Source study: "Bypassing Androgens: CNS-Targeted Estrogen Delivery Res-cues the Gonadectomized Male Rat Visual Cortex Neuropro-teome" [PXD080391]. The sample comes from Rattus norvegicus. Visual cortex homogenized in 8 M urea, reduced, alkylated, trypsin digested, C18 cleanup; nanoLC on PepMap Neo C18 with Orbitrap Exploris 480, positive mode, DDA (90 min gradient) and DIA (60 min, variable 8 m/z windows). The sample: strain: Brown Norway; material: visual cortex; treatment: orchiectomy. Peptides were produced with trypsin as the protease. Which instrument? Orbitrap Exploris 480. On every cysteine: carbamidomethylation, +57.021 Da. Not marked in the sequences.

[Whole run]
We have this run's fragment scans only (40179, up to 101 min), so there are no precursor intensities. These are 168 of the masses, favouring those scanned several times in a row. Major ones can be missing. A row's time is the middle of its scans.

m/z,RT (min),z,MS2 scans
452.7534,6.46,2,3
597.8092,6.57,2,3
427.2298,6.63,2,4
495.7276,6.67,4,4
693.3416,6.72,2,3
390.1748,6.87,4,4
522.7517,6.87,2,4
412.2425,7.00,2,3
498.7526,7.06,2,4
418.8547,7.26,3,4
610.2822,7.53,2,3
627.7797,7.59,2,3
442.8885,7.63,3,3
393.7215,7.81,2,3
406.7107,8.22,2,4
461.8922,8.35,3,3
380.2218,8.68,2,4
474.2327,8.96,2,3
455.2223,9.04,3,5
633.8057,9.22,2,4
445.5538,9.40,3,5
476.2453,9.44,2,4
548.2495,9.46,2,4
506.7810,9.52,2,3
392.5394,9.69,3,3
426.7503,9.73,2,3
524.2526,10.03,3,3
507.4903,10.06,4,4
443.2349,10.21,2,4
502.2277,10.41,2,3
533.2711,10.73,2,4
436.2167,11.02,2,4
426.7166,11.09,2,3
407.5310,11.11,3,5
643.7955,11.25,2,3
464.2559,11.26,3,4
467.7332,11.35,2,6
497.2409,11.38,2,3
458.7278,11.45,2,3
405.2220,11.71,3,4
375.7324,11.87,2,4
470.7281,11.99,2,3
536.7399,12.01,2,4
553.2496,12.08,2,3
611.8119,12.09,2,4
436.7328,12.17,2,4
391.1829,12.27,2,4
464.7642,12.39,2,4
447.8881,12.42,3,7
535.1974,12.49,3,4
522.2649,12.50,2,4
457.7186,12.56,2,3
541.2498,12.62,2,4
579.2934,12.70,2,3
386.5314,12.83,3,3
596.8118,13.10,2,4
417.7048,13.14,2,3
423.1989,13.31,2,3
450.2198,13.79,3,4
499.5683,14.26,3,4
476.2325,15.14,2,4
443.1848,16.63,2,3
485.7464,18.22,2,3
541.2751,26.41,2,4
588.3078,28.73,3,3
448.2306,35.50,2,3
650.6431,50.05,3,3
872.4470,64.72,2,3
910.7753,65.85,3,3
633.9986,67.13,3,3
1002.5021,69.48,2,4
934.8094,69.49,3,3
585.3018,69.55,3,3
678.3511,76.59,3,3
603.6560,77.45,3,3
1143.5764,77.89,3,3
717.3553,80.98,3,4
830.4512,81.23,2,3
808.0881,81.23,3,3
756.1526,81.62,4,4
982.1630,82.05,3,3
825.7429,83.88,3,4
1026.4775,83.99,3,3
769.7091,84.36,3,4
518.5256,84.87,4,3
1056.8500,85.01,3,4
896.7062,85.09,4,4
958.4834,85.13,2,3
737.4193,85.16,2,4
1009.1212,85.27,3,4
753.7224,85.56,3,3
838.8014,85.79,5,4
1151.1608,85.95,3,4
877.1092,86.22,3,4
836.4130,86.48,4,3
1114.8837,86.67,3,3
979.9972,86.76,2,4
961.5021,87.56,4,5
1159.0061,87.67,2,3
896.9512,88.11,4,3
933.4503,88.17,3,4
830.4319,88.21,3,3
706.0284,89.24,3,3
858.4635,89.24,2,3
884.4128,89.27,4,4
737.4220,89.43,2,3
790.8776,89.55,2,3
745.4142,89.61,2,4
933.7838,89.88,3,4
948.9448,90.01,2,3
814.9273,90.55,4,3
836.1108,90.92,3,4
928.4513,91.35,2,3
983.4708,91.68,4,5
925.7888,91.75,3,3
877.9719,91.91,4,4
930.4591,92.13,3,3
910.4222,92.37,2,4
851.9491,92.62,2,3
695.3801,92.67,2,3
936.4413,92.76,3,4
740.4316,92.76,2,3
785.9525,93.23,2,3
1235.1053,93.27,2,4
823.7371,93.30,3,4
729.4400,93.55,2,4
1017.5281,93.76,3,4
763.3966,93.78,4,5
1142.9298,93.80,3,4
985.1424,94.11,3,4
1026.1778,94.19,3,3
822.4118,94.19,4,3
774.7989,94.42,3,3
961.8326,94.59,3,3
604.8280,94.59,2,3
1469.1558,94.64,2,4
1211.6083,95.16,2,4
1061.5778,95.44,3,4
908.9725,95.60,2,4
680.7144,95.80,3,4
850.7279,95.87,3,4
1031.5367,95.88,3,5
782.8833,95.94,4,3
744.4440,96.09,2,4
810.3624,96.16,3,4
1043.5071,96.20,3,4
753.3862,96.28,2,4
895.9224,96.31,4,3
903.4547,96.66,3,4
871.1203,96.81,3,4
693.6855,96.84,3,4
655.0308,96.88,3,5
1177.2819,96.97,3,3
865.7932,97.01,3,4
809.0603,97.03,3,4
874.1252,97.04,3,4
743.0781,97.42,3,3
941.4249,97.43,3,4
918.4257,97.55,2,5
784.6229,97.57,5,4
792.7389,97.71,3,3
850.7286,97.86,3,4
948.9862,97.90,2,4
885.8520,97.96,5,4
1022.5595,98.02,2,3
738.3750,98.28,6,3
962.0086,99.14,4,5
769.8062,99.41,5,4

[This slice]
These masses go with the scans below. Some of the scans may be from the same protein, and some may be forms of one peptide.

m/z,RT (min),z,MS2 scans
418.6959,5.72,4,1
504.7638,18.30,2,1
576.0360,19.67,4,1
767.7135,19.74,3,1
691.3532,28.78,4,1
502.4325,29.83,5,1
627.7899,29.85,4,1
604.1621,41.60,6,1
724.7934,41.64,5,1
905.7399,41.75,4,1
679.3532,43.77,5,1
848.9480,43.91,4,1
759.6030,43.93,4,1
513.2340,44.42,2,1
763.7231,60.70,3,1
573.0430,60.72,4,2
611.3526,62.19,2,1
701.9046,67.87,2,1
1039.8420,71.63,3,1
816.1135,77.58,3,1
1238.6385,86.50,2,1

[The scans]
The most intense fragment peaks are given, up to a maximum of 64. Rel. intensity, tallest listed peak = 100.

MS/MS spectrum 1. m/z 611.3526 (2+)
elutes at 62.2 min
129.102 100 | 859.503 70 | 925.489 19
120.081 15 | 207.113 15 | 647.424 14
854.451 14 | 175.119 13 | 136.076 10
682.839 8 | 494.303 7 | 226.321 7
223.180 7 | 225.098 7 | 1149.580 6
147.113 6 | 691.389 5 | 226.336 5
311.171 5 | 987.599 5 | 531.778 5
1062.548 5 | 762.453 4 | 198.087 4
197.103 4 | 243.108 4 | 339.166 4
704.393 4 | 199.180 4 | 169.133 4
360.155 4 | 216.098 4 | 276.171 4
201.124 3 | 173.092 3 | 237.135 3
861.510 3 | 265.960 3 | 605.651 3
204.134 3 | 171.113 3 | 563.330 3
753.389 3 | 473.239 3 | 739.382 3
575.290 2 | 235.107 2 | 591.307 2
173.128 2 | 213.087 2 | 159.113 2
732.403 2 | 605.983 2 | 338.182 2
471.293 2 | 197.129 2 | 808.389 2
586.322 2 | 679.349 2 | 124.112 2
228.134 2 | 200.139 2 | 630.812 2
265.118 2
Peaks accounted for:
175.119	y1 +R
647.424	y5
762.453	y6 +D
859.503	y7 +P
987.599	y8 +K
494.303	y8²⁺
235.107	b2 +SF
207.113	a2
360.155	internal PDF
473.239	internal PDFI
586.322	internal PDFIL
120.081	imm(F)
Putative IDs:
- SFKPDFILVR (99%)
Protein: Synapsin-3 (Syn3, O70441)

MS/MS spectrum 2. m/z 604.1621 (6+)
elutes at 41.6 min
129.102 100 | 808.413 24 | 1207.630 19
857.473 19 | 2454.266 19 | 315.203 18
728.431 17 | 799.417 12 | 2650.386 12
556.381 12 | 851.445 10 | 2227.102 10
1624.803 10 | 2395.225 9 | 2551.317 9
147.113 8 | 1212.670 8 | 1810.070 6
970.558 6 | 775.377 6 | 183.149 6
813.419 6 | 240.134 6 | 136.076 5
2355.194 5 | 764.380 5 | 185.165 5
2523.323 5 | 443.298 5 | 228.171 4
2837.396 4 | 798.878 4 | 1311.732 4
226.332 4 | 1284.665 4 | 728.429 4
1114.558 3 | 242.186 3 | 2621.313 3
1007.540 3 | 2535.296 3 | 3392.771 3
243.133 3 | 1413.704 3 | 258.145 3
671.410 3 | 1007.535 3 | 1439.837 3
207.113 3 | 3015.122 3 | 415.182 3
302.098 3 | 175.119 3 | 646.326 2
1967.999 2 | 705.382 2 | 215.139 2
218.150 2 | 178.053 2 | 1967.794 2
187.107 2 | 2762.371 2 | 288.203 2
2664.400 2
Peaks accounted for:
147.113	y1 +K
218.150	y2 +A
315.203	y3 +P
443.298	y4 +K
556.381	y5 +L
671.410	y6 +D
728.429	y7 +G
857.473	y8 +E
970.558	y9 +I
1007.535	y27³⁺
3392.771	y30 +TDR
228.171	b2 +VK
2454.266	b21
2551.317	b22 +P
2650.386	b23 +V
129.102	y1-H2O
2523.323	a22
302.098	internal EGD
415.182	internal IEGD
136.076	imm(Y)
Putative IDs:
- VKTDRPLPENPYHSRPRPEPSPVIEGDLKPAK (90%)
Protein: NADH dehydrogenase [ubiquinone] 1 alpha subcomplex subunit 8 (Ndufa8, F7EXQ7)

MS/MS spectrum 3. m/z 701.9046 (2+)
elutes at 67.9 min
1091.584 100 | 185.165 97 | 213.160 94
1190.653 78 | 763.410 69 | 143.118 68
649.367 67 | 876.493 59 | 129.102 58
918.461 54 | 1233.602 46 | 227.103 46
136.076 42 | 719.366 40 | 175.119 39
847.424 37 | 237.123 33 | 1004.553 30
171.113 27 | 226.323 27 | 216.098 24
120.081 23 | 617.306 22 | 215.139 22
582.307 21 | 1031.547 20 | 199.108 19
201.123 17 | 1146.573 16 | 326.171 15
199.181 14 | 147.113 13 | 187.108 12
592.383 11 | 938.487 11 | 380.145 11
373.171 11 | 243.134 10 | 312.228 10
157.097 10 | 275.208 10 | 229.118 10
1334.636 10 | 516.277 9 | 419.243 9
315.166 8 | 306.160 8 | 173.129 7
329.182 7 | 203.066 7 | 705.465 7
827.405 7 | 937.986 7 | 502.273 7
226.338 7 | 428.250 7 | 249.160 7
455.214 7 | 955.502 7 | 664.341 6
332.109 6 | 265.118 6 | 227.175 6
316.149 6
Peaks accounted for:
175.119	y1 +R
649.367	y5
763.410	y6 +N
876.493	y7 +L
1004.553	y8 +Q
1091.584	y9 +S
1190.653	y10 +V
213.160	b2 +LV
312.228	b3 +V
185.165	a2
187.108	internal VS
215.139	internal TL
216.098	internal SQ
237.123	internal YT-CO
265.118	internal YT
315.166	internal VSQ
329.182	internal SQL
428.250	internal VSQL
136.076	imm(Y)
Putative IDs:
- LVVSQLNPYTLR (99%)
Protein: Adhesion G protein-coupled receptor L1 (Adgrl1, O88917)
Likely also present: GISDLAQHYLMR (2+, m/z 702.36): b2 171.113, y2 306.160, b4 373.171, y3 419.243, y4 582.307, y5 719.366, y6 847.424, y7 918.461, y8 1031.547, y9 1146.573, y10 1233.602

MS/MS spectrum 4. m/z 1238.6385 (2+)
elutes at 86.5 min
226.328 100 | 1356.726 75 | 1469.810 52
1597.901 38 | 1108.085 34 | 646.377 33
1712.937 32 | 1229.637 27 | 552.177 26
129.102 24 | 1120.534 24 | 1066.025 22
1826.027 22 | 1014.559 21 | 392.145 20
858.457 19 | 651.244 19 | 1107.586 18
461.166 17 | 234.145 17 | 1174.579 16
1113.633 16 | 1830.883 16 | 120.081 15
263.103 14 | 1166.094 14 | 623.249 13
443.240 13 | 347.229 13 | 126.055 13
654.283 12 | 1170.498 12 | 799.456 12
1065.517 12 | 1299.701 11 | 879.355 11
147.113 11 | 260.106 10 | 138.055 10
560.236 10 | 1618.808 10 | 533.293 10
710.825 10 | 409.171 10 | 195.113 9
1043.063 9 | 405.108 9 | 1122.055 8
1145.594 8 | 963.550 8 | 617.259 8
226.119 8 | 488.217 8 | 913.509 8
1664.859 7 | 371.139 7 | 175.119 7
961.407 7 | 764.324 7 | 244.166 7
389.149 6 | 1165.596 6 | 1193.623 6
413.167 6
Peaks accounted for:
147.113	y1 +K
234.145	y2 +S
347.229	y3 +L
533.293	y5 +GE
646.377	y6 +L
858.457	y8 +PD
1014.559	y9 +R
1113.633	y10 +V
1299.701	y11 +W
1356.726	y12 +G
1469.810	y13 +L
1597.901	y14 +K
799.456	y14²⁺
1712.937	y15 +D
1826.027	y16 +L
913.509	y16²⁺
1043.063	y18²⁺ +CV
1107.586	y19²⁺ +E
263.103	b2 +FD
392.145	b3 +E
552.177	b4 +C
651.244	b5 +V
764.324	b6 +L
879.355	b7 +D
1120.534	b9 +KL
1618.808	b13
1830.883	b15 +PD
1065.517	b18²⁺ +LGE
1122.055	b19²⁺ +L
129.102	y1-H2O
623.249	a5
260.106	internal CV
371.139	internal ECV-H2O
389.149	internal ECV
405.108	internal DEC
488.217	internal CVLD
120.081	imm(F)
1066.025	b18²⁺ isotope
1108.085	y19²⁺ isotope
Putative IDs:
- FDECVLDKLGWVRPDLGELSK (90%)
Protein: NADH dehydrogenase [ubiquinone] 1 alpha subcomplex subunit 8 (Ndufa8, F7EXQ7)

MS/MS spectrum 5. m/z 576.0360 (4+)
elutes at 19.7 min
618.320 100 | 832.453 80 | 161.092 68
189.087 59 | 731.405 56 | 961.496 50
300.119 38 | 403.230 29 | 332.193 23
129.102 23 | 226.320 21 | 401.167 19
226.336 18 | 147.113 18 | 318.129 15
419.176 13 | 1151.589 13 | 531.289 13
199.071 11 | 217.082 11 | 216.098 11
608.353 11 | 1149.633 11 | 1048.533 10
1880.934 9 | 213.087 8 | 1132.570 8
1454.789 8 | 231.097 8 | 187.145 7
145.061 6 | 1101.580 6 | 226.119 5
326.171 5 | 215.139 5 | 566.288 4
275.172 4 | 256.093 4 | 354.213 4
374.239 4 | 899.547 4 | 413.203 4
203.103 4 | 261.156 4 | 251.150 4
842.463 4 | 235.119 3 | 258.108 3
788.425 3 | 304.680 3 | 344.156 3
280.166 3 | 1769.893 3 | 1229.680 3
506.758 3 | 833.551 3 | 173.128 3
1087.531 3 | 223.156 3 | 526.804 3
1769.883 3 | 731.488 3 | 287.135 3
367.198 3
Peaks accounted for:
147.113	y1 +K
261.156	y2 +N
374.239	y3 +L
608.353	y5 +PH
304.680	y5²⁺
842.463	y7 +PH
1101.580	y10 +TAS
1229.680	y11 +K
1454.789	y13 +PQ
1769.893	y16 +GEE
189.087	b2 +ST
129.102	y1-H2O
1880.934	y17-NH3
258.108	b3-H2O
161.092	a2
344.156	internal SQQ
354.213	internal PQK
Putative IDs:
- STSQQGEEPQKTASPHPHLNK (99%)
Protein: Synapsin-3 (Syn3, O70441)
Likely also present: TSETLSQAGQK (2+, m/z 575.29): y2 275.172, b3 318.129, y3 332.193, y4 403.230, b4 419.176, y5 531.289, y6 618.320, y7 731.405, y8 832.453, y9 961.496, y10 1048.533

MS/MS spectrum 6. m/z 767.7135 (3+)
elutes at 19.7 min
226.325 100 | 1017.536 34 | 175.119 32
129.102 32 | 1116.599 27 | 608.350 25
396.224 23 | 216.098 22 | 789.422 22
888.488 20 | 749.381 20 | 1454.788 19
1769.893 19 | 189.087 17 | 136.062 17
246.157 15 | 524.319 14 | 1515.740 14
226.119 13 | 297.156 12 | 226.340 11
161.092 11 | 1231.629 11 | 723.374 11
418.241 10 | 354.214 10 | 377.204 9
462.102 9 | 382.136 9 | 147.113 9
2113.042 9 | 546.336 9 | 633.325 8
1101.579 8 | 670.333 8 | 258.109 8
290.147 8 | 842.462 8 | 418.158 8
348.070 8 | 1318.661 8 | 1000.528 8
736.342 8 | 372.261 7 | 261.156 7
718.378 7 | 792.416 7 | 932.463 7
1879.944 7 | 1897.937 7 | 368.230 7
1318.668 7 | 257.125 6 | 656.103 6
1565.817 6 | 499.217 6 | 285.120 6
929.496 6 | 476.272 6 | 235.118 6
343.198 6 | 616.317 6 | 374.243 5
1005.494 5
The same neutral mass as scan 5, at another charge and at about the same time. Shared peaks include scan 5's y1, y2, y3, y5, y7, y10, y13 and y16.
Peaks accounted for:
147.113	y1 +K
261.156	y2 +N
374.243	y3 +L
608.350	y5 +PH
842.462	y7 +PH
929.496	y8 +S
1000.528	y9 +A
1101.579	y10 +T
1454.788	y13 +PQK
792.416	y14²⁺ +E
1769.893	y16 +GE
1897.937	y17 +Q
2113.042	y19 +SQ
189.087	b2 +ST
129.102	y1-H2O
1565.817	y14-H2O
1879.944	y17-H2O
258.109	b3-H2O
161.092	a2
354.214	internal PQK
Putative IDs:
- STSQQGEEPQKTASPHPHLNK (99%)
Protein: Synapsin-3 (Syn3, O70441)

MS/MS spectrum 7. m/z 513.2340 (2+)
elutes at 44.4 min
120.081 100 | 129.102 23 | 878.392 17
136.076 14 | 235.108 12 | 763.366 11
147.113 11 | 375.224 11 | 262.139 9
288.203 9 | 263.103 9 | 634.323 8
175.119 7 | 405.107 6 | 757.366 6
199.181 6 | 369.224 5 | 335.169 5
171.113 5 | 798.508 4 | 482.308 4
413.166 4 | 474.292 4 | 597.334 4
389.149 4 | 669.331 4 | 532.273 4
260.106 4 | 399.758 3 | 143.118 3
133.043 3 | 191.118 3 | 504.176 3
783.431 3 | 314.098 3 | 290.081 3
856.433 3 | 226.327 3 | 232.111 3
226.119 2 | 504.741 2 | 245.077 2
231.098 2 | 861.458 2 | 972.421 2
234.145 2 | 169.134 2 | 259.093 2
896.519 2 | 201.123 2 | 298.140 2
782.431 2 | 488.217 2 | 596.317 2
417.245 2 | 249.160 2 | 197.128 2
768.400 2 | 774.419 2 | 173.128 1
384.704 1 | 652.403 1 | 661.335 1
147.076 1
Compared with scan 4, the neutral mass is about 1450.81 Da lighter. Recurring here: that scan's b2 and y1. Moved by the same mass: scan 4's y16 to 375.224 (y3 here).
Peaks accounted for:
147.113	y1 +K
262.139	y2 +D
375.224	y3 +L
474.292	y4 +V
634.323	y5 +C
763.366	y6 +E
878.392	y7 +D
263.103	b2 +FD
129.102	y1-H2O
235.108	a2
232.111	internal CV-CO
245.077	internal DE
260.106	internal CV
290.081	internal EC
389.149	internal ECV
405.107	internal DEC
488.217	internal CVLD
504.176	internal DECV
120.081	imm(F)
133.043	imm(C(cam))
Putative IDs:
- FDECVLDK (99%)
Protein: NADH dehydrogenase [ubiquinone] 1 alpha subcomplex subunit 8 (Ndufa8, F7EXQ7)

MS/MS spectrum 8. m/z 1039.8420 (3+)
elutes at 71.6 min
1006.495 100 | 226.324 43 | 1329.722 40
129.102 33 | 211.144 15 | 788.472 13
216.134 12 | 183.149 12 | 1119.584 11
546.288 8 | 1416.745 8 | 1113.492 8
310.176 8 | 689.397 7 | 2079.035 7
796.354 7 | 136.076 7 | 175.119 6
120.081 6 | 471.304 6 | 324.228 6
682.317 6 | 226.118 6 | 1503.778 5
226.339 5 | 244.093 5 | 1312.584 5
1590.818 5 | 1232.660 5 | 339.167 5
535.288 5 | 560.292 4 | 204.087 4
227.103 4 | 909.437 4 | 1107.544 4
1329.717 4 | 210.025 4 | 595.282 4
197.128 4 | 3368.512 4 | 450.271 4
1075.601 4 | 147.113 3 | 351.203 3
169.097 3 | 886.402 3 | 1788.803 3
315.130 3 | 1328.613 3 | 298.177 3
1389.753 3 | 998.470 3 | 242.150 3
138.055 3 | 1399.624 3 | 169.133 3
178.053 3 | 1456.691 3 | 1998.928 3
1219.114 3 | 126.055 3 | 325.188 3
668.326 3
Peaks accounted for:
175.119	y1 +R
595.282	y5
682.317	y6 +S
796.354	y7 +N
909.437	y8 +L
1006.495	y9 +P
1119.584	y10 +L
560.292	y10²⁺
1232.660	y11 +L
1329.717	y12 +P
1416.745	y13 +S
1503.778	y14 +S
1590.818	y15 +S
216.134	b2 +SK
1328.613	b14
1788.803	b19
1998.928	b21 +PL
886.402	b19-NH3²⁺
298.177	internal SPL
315.130	internal ADQ
324.228	internal PLL
325.188	internal PLN
339.167	internal PPGS
535.288	internal PPGSPV
120.081	imm(F)
Putative IDs:
- SKPPGSPVSSMSADQASSSPLLPLNSGEFSR (99%)
Protein: Tether containing UBX domain for GLUT4 (Aspscr1, A6HLH6)

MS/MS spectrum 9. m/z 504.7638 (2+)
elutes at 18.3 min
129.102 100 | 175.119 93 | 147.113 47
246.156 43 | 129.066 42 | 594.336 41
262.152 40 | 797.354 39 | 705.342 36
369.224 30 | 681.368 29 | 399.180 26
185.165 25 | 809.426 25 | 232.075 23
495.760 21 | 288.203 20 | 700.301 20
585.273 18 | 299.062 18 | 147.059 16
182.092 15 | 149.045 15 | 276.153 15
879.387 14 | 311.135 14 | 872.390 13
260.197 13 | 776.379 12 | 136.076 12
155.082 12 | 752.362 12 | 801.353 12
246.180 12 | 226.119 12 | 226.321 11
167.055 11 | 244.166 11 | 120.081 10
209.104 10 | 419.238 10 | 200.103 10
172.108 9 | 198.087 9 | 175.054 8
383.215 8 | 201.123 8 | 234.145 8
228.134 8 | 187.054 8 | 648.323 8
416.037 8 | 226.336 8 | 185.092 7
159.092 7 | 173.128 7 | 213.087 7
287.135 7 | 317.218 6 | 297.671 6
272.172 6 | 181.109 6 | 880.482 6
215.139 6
Peaks accounted for:
175.119	y1 +R
272.172	y2 +P
369.224	y3 +P
594.336	y5 +PQ
297.671	y5²⁺
681.368	y6 +S
809.426	y7 +Q
200.103	b2 +QA
182.092	b2-H2O
311.135	b3-NH3
172.108	a2
495.760	p-H2O²⁺
287.135	internal AQS
Putative IDs:
- QAQSPQPPR (99%)
Protein: Synapsin-3 (Syn3, O70441)

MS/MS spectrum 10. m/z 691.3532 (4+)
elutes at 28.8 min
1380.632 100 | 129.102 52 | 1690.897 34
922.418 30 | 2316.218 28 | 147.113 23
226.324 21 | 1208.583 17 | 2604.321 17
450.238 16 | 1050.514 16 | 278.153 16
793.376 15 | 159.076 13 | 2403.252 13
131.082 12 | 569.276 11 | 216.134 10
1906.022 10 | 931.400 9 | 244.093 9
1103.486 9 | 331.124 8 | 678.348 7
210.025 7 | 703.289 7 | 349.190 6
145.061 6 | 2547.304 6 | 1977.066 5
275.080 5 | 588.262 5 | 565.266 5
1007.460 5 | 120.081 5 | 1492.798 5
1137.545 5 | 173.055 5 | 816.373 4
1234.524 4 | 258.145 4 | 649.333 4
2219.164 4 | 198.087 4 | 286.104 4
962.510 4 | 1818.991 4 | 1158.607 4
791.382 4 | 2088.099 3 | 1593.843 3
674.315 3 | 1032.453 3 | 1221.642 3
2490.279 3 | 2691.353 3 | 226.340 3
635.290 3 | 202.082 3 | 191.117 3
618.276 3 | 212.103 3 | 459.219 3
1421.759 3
Peaks accounted for:
1221.642	y11
1421.759	y13 +SL
1492.798	y14 +A
1593.843	y15 +T
1690.897	y16 +P
1818.991	y17 +K
1906.022	y18 +S
1977.066	y19 +A
2219.164	y21 +NQ
2316.218	y22 +P
1158.607	y22²⁺
2403.252	y23 +S
2490.279	y24 +S
2547.304	y25 +G
2604.321	y26 +G
2691.353	y27 +S
159.076	b2 +AS
2088.099	y20-NH3
198.087	b3-H2O
131.082	a2
202.082	internal SGG
Putative IDs:
- ASGGSSPNQASKPTASLSSHTRPPVQGR (99%)
Protein: Synapsin-3 (Syn3, O70441)
Likely also present: GDASKEDIDTAMK (2+, m/z 690.82): y1 147.113, b2 173.055, b3 244.093, y2 278.153, b4 331.124, y3 349.190, y4 450.238, b5 459.219, y5 565.266, b6 588.262, y6 678.348, b7 703.289, y7 793.376, b8 816.373, y8 922.418, b9 931.400, b10 1032.453, y9 1050.514, b11 1103.486, y10 1137.545, y11 1208.583, b12 1234.524

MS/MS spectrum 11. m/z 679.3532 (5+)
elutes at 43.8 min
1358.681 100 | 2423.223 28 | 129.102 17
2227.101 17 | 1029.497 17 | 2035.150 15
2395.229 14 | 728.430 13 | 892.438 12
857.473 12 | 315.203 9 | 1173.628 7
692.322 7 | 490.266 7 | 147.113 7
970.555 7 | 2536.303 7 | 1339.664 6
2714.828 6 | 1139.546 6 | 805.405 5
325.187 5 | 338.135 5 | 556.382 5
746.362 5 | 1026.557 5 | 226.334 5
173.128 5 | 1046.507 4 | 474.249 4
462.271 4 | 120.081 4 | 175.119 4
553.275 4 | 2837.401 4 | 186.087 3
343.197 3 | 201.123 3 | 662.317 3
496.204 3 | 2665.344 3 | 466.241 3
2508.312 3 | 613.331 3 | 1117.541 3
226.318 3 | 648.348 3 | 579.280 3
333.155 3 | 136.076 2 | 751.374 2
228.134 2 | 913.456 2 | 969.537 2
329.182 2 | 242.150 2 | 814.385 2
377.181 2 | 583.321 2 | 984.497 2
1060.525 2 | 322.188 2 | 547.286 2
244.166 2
Compared with scan 2, the neutral mass is about 227.20 Da lighter. Recurring here: that scan's y1, y3, y5, y7, y8 and y9. Moved by the same mass: that scan's b21 to 2227.101 (b19 here), b23 to 2423.223 (b21 here).
Peaks accounted for:
147.113	y1 +K
315.203	y3 +PA
556.382	y5 +LK
728.430	y7 +GD
857.473	y8 +E
970.555	y9 +I
583.321	b5
2227.101	b19
2423.223	b21 +PV
2536.303	b22 +I
2665.344	b23 +E
2837.401	b25 +GD
129.102	y1-H2O
201.123	y2-NH3
2395.229	a21
2508.312	a22
136.076	imm(Y)
Putative IDs:
- TDRPLPENPYHSRPRPEPSPVIEGDLKPAK (90%)
Protein: NADH dehydrogenase [ubiquinone] 1 alpha subcomplex subunit 8 (Ndufa8, F7EXQ7)

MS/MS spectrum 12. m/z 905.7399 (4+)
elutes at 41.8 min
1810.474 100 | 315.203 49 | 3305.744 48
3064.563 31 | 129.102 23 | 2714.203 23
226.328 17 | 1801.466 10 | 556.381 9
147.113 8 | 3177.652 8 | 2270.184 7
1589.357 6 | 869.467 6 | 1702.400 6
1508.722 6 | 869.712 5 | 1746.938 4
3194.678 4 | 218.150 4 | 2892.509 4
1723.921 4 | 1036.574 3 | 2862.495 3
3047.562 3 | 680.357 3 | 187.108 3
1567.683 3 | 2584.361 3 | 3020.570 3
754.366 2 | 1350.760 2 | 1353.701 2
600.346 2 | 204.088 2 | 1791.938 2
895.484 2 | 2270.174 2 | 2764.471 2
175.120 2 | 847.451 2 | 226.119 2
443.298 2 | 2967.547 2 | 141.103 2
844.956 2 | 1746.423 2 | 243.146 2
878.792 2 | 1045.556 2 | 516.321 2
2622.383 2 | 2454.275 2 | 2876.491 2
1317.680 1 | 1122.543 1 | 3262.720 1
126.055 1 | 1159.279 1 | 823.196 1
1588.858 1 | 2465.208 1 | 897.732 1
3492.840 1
The same neutral mass as scan 2, at another charge and at about the same time. Shared peaks include that scan's b21, y1, y2, y3, y4 and y5.
Peaks accounted for:
147.113	y1 +K
218.150	y2 +A
315.203	y3 +P
443.298	y4 +K
556.381	y5 +L
1350.760	y13
2584.361	y23
3020.570	y27
1588.858	y28²⁺ +R
600.346	b5
1036.574	b9
2270.174	b19
2454.275	b21 +PS
2892.509	b25
3064.563	b27 +GD
3177.652	b28 +L
3305.744	b29 +K
129.102	y1-H2O
1810.474	p²⁺
Putative IDs:
- VKTDRPLPENPYHSRPRPEPSPVIEGDLKPAK (90%)
Protein: NADH dehydrogenase [ubiquinone] 1 alpha subcomplex subunit 8 (Ndufa8, F7EXQ7)

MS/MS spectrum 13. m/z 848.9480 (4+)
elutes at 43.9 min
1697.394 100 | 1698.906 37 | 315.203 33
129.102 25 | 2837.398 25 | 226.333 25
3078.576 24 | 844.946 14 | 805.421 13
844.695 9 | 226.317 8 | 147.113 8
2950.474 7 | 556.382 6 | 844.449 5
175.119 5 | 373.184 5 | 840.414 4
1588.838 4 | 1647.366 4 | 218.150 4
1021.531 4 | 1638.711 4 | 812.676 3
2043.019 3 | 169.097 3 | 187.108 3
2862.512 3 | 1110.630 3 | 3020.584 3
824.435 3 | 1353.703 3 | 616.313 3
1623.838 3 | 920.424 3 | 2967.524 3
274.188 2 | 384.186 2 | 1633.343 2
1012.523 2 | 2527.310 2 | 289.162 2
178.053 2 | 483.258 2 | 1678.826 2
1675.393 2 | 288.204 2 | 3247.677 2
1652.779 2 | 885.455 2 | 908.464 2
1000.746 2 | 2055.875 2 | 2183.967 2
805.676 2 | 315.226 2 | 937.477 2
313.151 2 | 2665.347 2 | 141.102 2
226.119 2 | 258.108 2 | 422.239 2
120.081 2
Same neutral mass as scan 11, at another charge and at about the same time. Shared peaks include scan 11's b23, b25, y1, y3 and y5.
Peaks accounted for:
147.113	y1 +K
218.150	y2 +A
315.203	y3 +P
556.382	y5 +LK
3020.584	y27
373.184	b3 +TDR
2043.019	b17
2665.347	b23
2837.398	b25 +GD
2950.474	b26 +L
3078.576	b27 +K
1623.838	b29²⁺ +PA
129.102	y1-H2O
844.449	p-H2O⁴⁺
844.695	p-NH3⁴⁺
844.946	p-NH3⁴⁺ isotope
Putative IDs:
- TDRPLPENPYHSRPRPEPSPVIEGDLKPAK (90%)
Protein: NADH dehydrogenase [ubiquinone] 1 alpha subcomplex subunit 8 (Ndufa8, F7EXQ7)

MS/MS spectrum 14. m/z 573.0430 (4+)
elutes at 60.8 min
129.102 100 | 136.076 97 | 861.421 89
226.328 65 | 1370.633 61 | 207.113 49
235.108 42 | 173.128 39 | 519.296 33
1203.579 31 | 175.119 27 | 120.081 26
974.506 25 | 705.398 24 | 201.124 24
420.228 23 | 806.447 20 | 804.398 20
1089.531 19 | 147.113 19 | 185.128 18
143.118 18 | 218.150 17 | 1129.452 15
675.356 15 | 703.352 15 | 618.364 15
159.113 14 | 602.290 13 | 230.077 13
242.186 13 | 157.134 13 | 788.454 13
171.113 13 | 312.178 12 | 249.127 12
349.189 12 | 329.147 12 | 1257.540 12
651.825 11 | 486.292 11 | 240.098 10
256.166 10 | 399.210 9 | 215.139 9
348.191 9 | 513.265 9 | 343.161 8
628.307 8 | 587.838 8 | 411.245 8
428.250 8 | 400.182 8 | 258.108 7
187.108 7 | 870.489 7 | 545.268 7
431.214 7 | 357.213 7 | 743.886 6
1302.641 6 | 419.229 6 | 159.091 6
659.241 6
Peaks accounted for:
147.113	y1 +K
218.150	y2 +A
349.189	y3 +M
420.228	y4 +A
519.296	y5 +V
618.364	y6 +V
705.398	y7 +S
806.447	y8 +T
242.186	b2 +IK
628.307	b10²⁺
1370.633	b11 +D
129.102	y1-H2O
201.124	y2-NH3
348.191	b6-NH3²⁺
343.161	internal VEN
357.213	internal KVE
136.076	imm(Y)
Putative IDs:
- IKVENQHDYQDITSVVAMAK (99%)
Protein: Synapsin-3 (Syn3, O70441)

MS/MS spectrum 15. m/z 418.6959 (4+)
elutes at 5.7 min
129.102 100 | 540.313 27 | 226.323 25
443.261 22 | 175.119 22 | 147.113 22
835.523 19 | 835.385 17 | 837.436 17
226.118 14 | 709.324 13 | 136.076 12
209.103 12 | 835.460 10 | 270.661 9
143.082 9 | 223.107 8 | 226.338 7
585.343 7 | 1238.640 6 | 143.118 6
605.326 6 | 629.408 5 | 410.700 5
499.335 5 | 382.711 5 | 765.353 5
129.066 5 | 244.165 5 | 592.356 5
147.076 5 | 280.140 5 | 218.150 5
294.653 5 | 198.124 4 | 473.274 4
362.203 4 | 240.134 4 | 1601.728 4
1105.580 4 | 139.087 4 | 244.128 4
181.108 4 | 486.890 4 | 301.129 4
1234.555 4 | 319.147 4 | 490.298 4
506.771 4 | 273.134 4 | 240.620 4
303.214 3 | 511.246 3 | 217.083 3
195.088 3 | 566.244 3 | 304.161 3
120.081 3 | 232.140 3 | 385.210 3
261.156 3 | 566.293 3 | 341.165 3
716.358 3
Peaks accounted for:
147.113	y1 +K
261.156	y2 +N
362.203	y3 +T
490.298	y4 +K
605.326	y5 +D
765.353	y6 +C
511.246	y9²⁺ +GAQ
341.165	y9³⁺
486.890	y12³⁺ +HHY
143.082	b2 +AA
129.102	y1-H2O
244.128	y2-NH3
473.274	y4-NH3
294.653	y5-NH3²⁺
136.076	imm(Y)
Putative IDs:
- AAAHHYGAQCDKTNK (99%)
Protein: NADH dehydrogenase [ubiquinone] 1 alpha subcomplex subunit 8 (Ndufa8, F7EXQ7)

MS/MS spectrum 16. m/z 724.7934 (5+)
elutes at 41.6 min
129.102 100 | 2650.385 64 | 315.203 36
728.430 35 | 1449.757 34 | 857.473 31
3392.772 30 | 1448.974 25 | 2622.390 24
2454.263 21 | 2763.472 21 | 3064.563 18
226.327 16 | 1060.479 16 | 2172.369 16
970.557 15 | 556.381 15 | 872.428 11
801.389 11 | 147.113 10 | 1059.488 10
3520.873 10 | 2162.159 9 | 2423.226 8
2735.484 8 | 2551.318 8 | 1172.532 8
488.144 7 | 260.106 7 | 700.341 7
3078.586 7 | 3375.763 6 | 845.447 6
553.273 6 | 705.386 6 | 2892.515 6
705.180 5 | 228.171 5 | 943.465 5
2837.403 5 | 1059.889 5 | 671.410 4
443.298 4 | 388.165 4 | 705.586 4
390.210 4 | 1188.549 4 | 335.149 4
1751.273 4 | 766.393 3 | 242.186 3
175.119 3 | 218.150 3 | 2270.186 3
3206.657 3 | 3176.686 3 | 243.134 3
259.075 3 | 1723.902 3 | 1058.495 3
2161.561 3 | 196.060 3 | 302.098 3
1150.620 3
Same neutral mass as scan 12, at another charge and at about the same time. The peaks in common include scan 12's b21, b25, b27, y1, y2, y3, y4 and y5.
Peaks accounted for:
147.113	y1 +K
218.150	y2 +A
315.203	y3 +P
443.298	y4 +K
556.381	y5 +L
671.410	y6 +D
728.430	y7 +G
857.473	y8 +E
970.557	y9 +I
3176.686	y28
3392.772	y30 +TD
3520.873	y31 +K
228.171	b2 +VK
1150.620	b10
2270.186	b19
2454.263	b21 +PS
2551.318	b22 +P
2650.385	b23 +V
2763.472	b24 +I
2892.515	b25 +E
3064.563	b27 +GD
1059.889	b28³⁺ +L
129.102	y1-H2O
3375.763	y30-NH3
2622.390	a23
2735.484	a24
242.186	internal LK
243.134	internal IE
302.098	internal EGD
Putative IDs:
- VKTDRPLPENPYHSRPRPEPSPVIEGDLKPAK (99%)
Protein: NADH dehydrogenase [ubiquinone] 1 alpha subcomplex subunit 8 (Ndufa8, F7EXQ7)

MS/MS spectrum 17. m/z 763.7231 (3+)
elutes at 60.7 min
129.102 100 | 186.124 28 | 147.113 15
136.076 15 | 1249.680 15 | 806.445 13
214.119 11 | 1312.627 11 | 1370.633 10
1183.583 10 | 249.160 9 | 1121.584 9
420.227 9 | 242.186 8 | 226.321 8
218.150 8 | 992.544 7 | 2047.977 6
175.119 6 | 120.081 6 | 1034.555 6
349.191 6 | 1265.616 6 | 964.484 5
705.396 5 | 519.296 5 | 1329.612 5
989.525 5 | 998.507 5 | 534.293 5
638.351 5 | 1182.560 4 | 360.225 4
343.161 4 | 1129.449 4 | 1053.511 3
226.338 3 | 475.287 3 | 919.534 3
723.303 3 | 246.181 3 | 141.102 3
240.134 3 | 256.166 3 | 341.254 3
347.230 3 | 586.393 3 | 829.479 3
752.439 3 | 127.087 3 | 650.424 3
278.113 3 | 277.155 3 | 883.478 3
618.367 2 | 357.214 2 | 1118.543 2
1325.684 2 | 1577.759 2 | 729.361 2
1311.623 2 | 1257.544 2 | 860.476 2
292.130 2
Same neutral mass as scan 14, in a different charge state and at about the same time. Shared peaks include scan 14's y1, y2, y3, y4, y5, y6, y7 and y8.
Peaks accounted for:
147.113	y1 +K
218.150	y2 +A
349.191	y3 +M
420.227	y4 +A
519.296	y5 +V
618.367	y6 +V
705.396	y7 +S
806.445	y8 +T
919.534	y9 +I
1034.555	y10 +D
1325.684	y12 +YQ
1577.759	y14 +HD
2047.977	y18
242.186	b2 +IK
341.254	b3 +V
964.484	b8
1370.633	b11 +YQD
129.102	y1-H2O
357.214	internal KVE
136.076	imm(Y)
Putative IDs:
- IKVENQHDYQDITSVVAMAK (99%)
Protein: Synapsin-3 (Syn3, O70441)
Likely also present: NVEGQDMLYQSLK (2+, m/z 762.87): b2 214.119, b3 343.161, y3 347.230, y4 475.287, y5 638.351, y11 1311.623

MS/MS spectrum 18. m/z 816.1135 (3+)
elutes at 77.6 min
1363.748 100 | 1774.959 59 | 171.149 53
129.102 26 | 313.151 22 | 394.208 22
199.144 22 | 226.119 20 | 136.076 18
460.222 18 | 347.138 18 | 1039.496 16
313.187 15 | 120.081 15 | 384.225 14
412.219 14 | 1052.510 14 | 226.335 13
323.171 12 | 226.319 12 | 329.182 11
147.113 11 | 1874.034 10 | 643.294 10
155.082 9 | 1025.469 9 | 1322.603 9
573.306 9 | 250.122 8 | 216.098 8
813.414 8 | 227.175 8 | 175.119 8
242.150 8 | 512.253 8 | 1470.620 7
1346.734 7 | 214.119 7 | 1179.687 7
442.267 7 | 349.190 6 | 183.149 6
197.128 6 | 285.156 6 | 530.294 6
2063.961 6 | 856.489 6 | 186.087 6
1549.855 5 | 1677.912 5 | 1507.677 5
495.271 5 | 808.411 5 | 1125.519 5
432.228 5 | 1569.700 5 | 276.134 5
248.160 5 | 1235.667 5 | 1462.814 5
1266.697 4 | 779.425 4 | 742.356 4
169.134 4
Peaks accounted for:
147.113	y1 +K
248.160	y2 +T
530.294	y5 +GPQ
1266.697	y11
1363.748	y12 +P
1462.814	y13 +V
1549.855	y14 +S
1677.912	y16 +GA
1774.959	y17 +P
1874.034	y18 +V
347.138	b3 +MSQ
460.222	b4 +L
573.306	b5 +L
129.102	y1-H2O
432.228	a4
216.098	internal GAS
226.119	internal PGA
313.151	internal PGAS
329.182	internal SQL
412.219	internal PGASV
442.267	internal SQLL
Putative IDs:
- MSQLLVPGASVPSPLRPWGPQTK (99%)
Protein: Synapsin-3 (Syn3, O70441)

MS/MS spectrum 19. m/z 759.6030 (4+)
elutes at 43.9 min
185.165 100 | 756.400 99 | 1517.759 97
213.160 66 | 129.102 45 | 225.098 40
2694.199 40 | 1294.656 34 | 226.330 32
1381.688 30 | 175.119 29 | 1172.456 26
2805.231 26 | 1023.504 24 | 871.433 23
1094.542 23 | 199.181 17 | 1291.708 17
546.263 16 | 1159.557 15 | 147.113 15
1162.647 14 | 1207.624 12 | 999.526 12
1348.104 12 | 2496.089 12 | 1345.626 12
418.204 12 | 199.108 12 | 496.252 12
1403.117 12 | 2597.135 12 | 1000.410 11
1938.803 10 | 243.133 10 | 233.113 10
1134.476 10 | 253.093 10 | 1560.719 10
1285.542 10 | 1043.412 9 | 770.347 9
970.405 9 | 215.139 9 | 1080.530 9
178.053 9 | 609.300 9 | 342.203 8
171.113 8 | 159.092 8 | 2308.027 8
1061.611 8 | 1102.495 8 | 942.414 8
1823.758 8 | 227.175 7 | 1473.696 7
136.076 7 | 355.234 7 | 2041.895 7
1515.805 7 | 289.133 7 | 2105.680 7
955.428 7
Peaks accounted for:
175.119	y1 +R
418.204	y4 +AGD
546.263	y5 +Q
756.400	y7 +PL
871.433	y8 +D
999.526	y9 +K
1159.557	y10 +C
1345.626	y11 +W
1473.696	y13 +GA
1560.719	y14 +S
2041.895	y18
2308.027	y20 +HE
2496.089	y22 +ST
2597.135	y23 +T
2694.199	y24 +P
213.160	b2 +VL
342.203	b3 +E
2805.231	y25-H2O
1403.117	y25-H2O²⁺
185.165	a2
171.113	internal PT-CO
199.108	internal PT
215.139	internal LE-CO
243.133	internal LE
289.133	internal CK
159.092	imm(W)
Putative IDs:
- VLEPTSTHESEHQSGAWCKDPLQAGDR (99%)
Protein: Adhesion G protein-coupled receptor L1 (Adgrl1, O88917)

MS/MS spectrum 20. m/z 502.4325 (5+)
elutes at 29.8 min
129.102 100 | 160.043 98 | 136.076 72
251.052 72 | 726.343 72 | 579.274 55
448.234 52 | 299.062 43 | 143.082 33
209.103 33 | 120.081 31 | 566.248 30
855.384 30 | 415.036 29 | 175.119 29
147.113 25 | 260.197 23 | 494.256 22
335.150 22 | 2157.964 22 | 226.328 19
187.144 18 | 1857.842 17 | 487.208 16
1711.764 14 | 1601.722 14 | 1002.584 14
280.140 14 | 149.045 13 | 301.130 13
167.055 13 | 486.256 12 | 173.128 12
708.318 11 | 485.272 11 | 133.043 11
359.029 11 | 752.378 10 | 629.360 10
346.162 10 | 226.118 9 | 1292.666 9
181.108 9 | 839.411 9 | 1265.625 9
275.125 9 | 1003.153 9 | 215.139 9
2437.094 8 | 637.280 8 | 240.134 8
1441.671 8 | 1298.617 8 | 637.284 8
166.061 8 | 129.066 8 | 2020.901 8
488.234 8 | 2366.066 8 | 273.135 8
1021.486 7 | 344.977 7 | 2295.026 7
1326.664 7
Against scan 15, the neutral mass is about 836.37 Da heavier. The peaks in common include that scan's b2. Moved by the same mass: scan 15's y4 to 1326.664 (y10 here), y6 to 1601.722 (y12 here).
Peaks accounted for:
175.119	y1 +R
335.150	y2 +C
448.234	y3 +L
579.274	y4 +M
726.343	y5 +F
855.384	y6 +E
1326.664	y10
1601.722	y12 +CD
1857.842	y15 +GAQ
2020.901	y16 +Y
2157.964	y17 +H
2295.026	y18 +H
2366.066	y19 +A
2437.094	y20 +A
143.082	b2 +AA
488.234	b5 +AHH
708.318	b7 +YG
1711.764	y13-H2O
280.140	internal AAH
346.162	internal AHH
120.081	imm(F)
133.043	imm(C(cam))
136.076	imm(Y)
Putative IDs:
- AAAHHYGAQCDKTNKEFMLCR (99%)
Protein: NADH dehydrogenase [ubiquinone] 1 alpha subcomplex subunit 8 (Ndufa8, F7EXQ7)

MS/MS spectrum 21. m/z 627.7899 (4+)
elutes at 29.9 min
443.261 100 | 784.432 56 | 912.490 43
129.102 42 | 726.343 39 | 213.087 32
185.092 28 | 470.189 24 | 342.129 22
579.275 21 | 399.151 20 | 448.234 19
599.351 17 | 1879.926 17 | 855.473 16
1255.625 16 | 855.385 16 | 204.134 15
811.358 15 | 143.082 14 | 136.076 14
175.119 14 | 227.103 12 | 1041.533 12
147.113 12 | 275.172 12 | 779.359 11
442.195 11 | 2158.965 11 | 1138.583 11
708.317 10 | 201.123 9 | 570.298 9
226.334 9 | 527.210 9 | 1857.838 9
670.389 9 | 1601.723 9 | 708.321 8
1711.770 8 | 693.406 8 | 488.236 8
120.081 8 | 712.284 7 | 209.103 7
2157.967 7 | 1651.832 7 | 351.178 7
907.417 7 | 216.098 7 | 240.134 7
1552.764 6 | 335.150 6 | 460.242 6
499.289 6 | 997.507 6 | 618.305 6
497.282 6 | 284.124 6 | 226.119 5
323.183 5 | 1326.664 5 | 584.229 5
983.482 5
Same neutral mass as scan 20, in a different charge state and at about the same time. Recurring here: that scan's y3, y4, y5, y6, y10, y12, y15 and y17.
Peaks accounted for:
175.119	y1 +R
335.150	y2 +C
448.234	y3 +L
579.275	y4 +M
726.343	y5 +F
855.385	y6 +E
983.482	y7 +K
1326.664	y10 +KTN
1601.723	y12 +CD
1857.838	y15 +GAQ
2157.967	y17 +HY
143.082	b2 +AA
351.178	b4 +AH
488.236	b5 +H
708.321	b7 +YG
779.359	b8 +A
907.417	b9 +Q
1711.770	y13-H2O
323.183	a4
460.242	a5
120.081	imm(F)
136.076	imm(Y)
2158.965	y17 isotope
Putative IDs:
- AAAHHYGAQCDKTNKEFMLCR (99%)
Protein: NADH dehydrogenase [ubiquinone] 1 alpha subcomplex subunit 8 (Ndufa8, F7EXQ7)

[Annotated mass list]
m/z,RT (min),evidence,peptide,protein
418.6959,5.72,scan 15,AAAHHYGAQCDKTNK,Ndufa8
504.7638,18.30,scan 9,QAQSPQPPR,Syn3
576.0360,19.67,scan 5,STSQQGEEPQKTASPHPHLNK,Syn3
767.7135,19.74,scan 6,STSQQGEEPQKTASPHPHLNK,Syn3
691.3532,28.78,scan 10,ASGGSSPNQASKPTASLSSHTRPPVQGR,Syn3
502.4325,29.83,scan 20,AAAHHYGAQCDKTNKEFMLCR,Ndufa8
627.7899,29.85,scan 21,AAAHHYGAQCDKTNKEFMLCR,Ndufa8
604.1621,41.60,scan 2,VKTDRPLPENPYHSRPRPEPSPVIEGDLKPAK,Ndufa8
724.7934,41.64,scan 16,VKTDRPLPENPYHSRPRPEPSPVIEGDLKPAK,Ndufa8
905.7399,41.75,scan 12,VKTDRPLPENPYHSRPRPEPSPVIEGDLKPAK,Ndufa8
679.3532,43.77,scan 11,TDRPLPENPYHSRPRPEPSPVIEGDLKPAK,Ndufa8
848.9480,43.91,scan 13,TDRPLPENPYHSRPRPEPSPVIEGDLKPAK,Ndufa8
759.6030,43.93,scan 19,VLEPTSTHESEHQSGAWCKDPLQAGDR,Adgrl1
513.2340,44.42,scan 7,FDECVLDK,Ndufa8
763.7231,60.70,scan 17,IKVENQHDYQDITSVVAMAK,Syn3
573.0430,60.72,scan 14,IKVENQHDYQDITSVVAMAK,Syn3
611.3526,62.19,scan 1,SFKPDFILVR,Syn3
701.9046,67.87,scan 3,LVVSQLNPYTLR,Adgrl1
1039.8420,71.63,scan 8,SKPPGSPVSSMSADQASSSPLLPLNSGEFSR,Aspscr1
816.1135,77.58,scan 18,MSQLLVPGASVPSPLRPWGPQTK,Syn3
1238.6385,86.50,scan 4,FDECVLDKLGWVRPDLGELSK,Ndufa8

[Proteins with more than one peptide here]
- Scans 1, 5, 6, 9, 10, 14, 17 and 18: 6 peptides of Synapsin-3 (Syn3, O70441). These scans cover residues 155-164, 258-277, 392-414, 443-451 and 489-537 of its 579 residues.
- Scans 2, 4, 7, 11, 12, 13, 15, 16, 20 and 21: 6 peptides of NADH dehydrogenase [ubiquinone] 1 alpha subcomplex subunit 8 (Ndufa8, F7EXQ7). These scans cover residues 78-98, 158-178 and 182-213 of its 223 residues.
- Scans 3 and 19: 2 peptides of Adhesion G protein-coupled receptor L1 (Adgrl1, O88917). These scans cover residues 147-173 and 290-301 of its 1515 residues.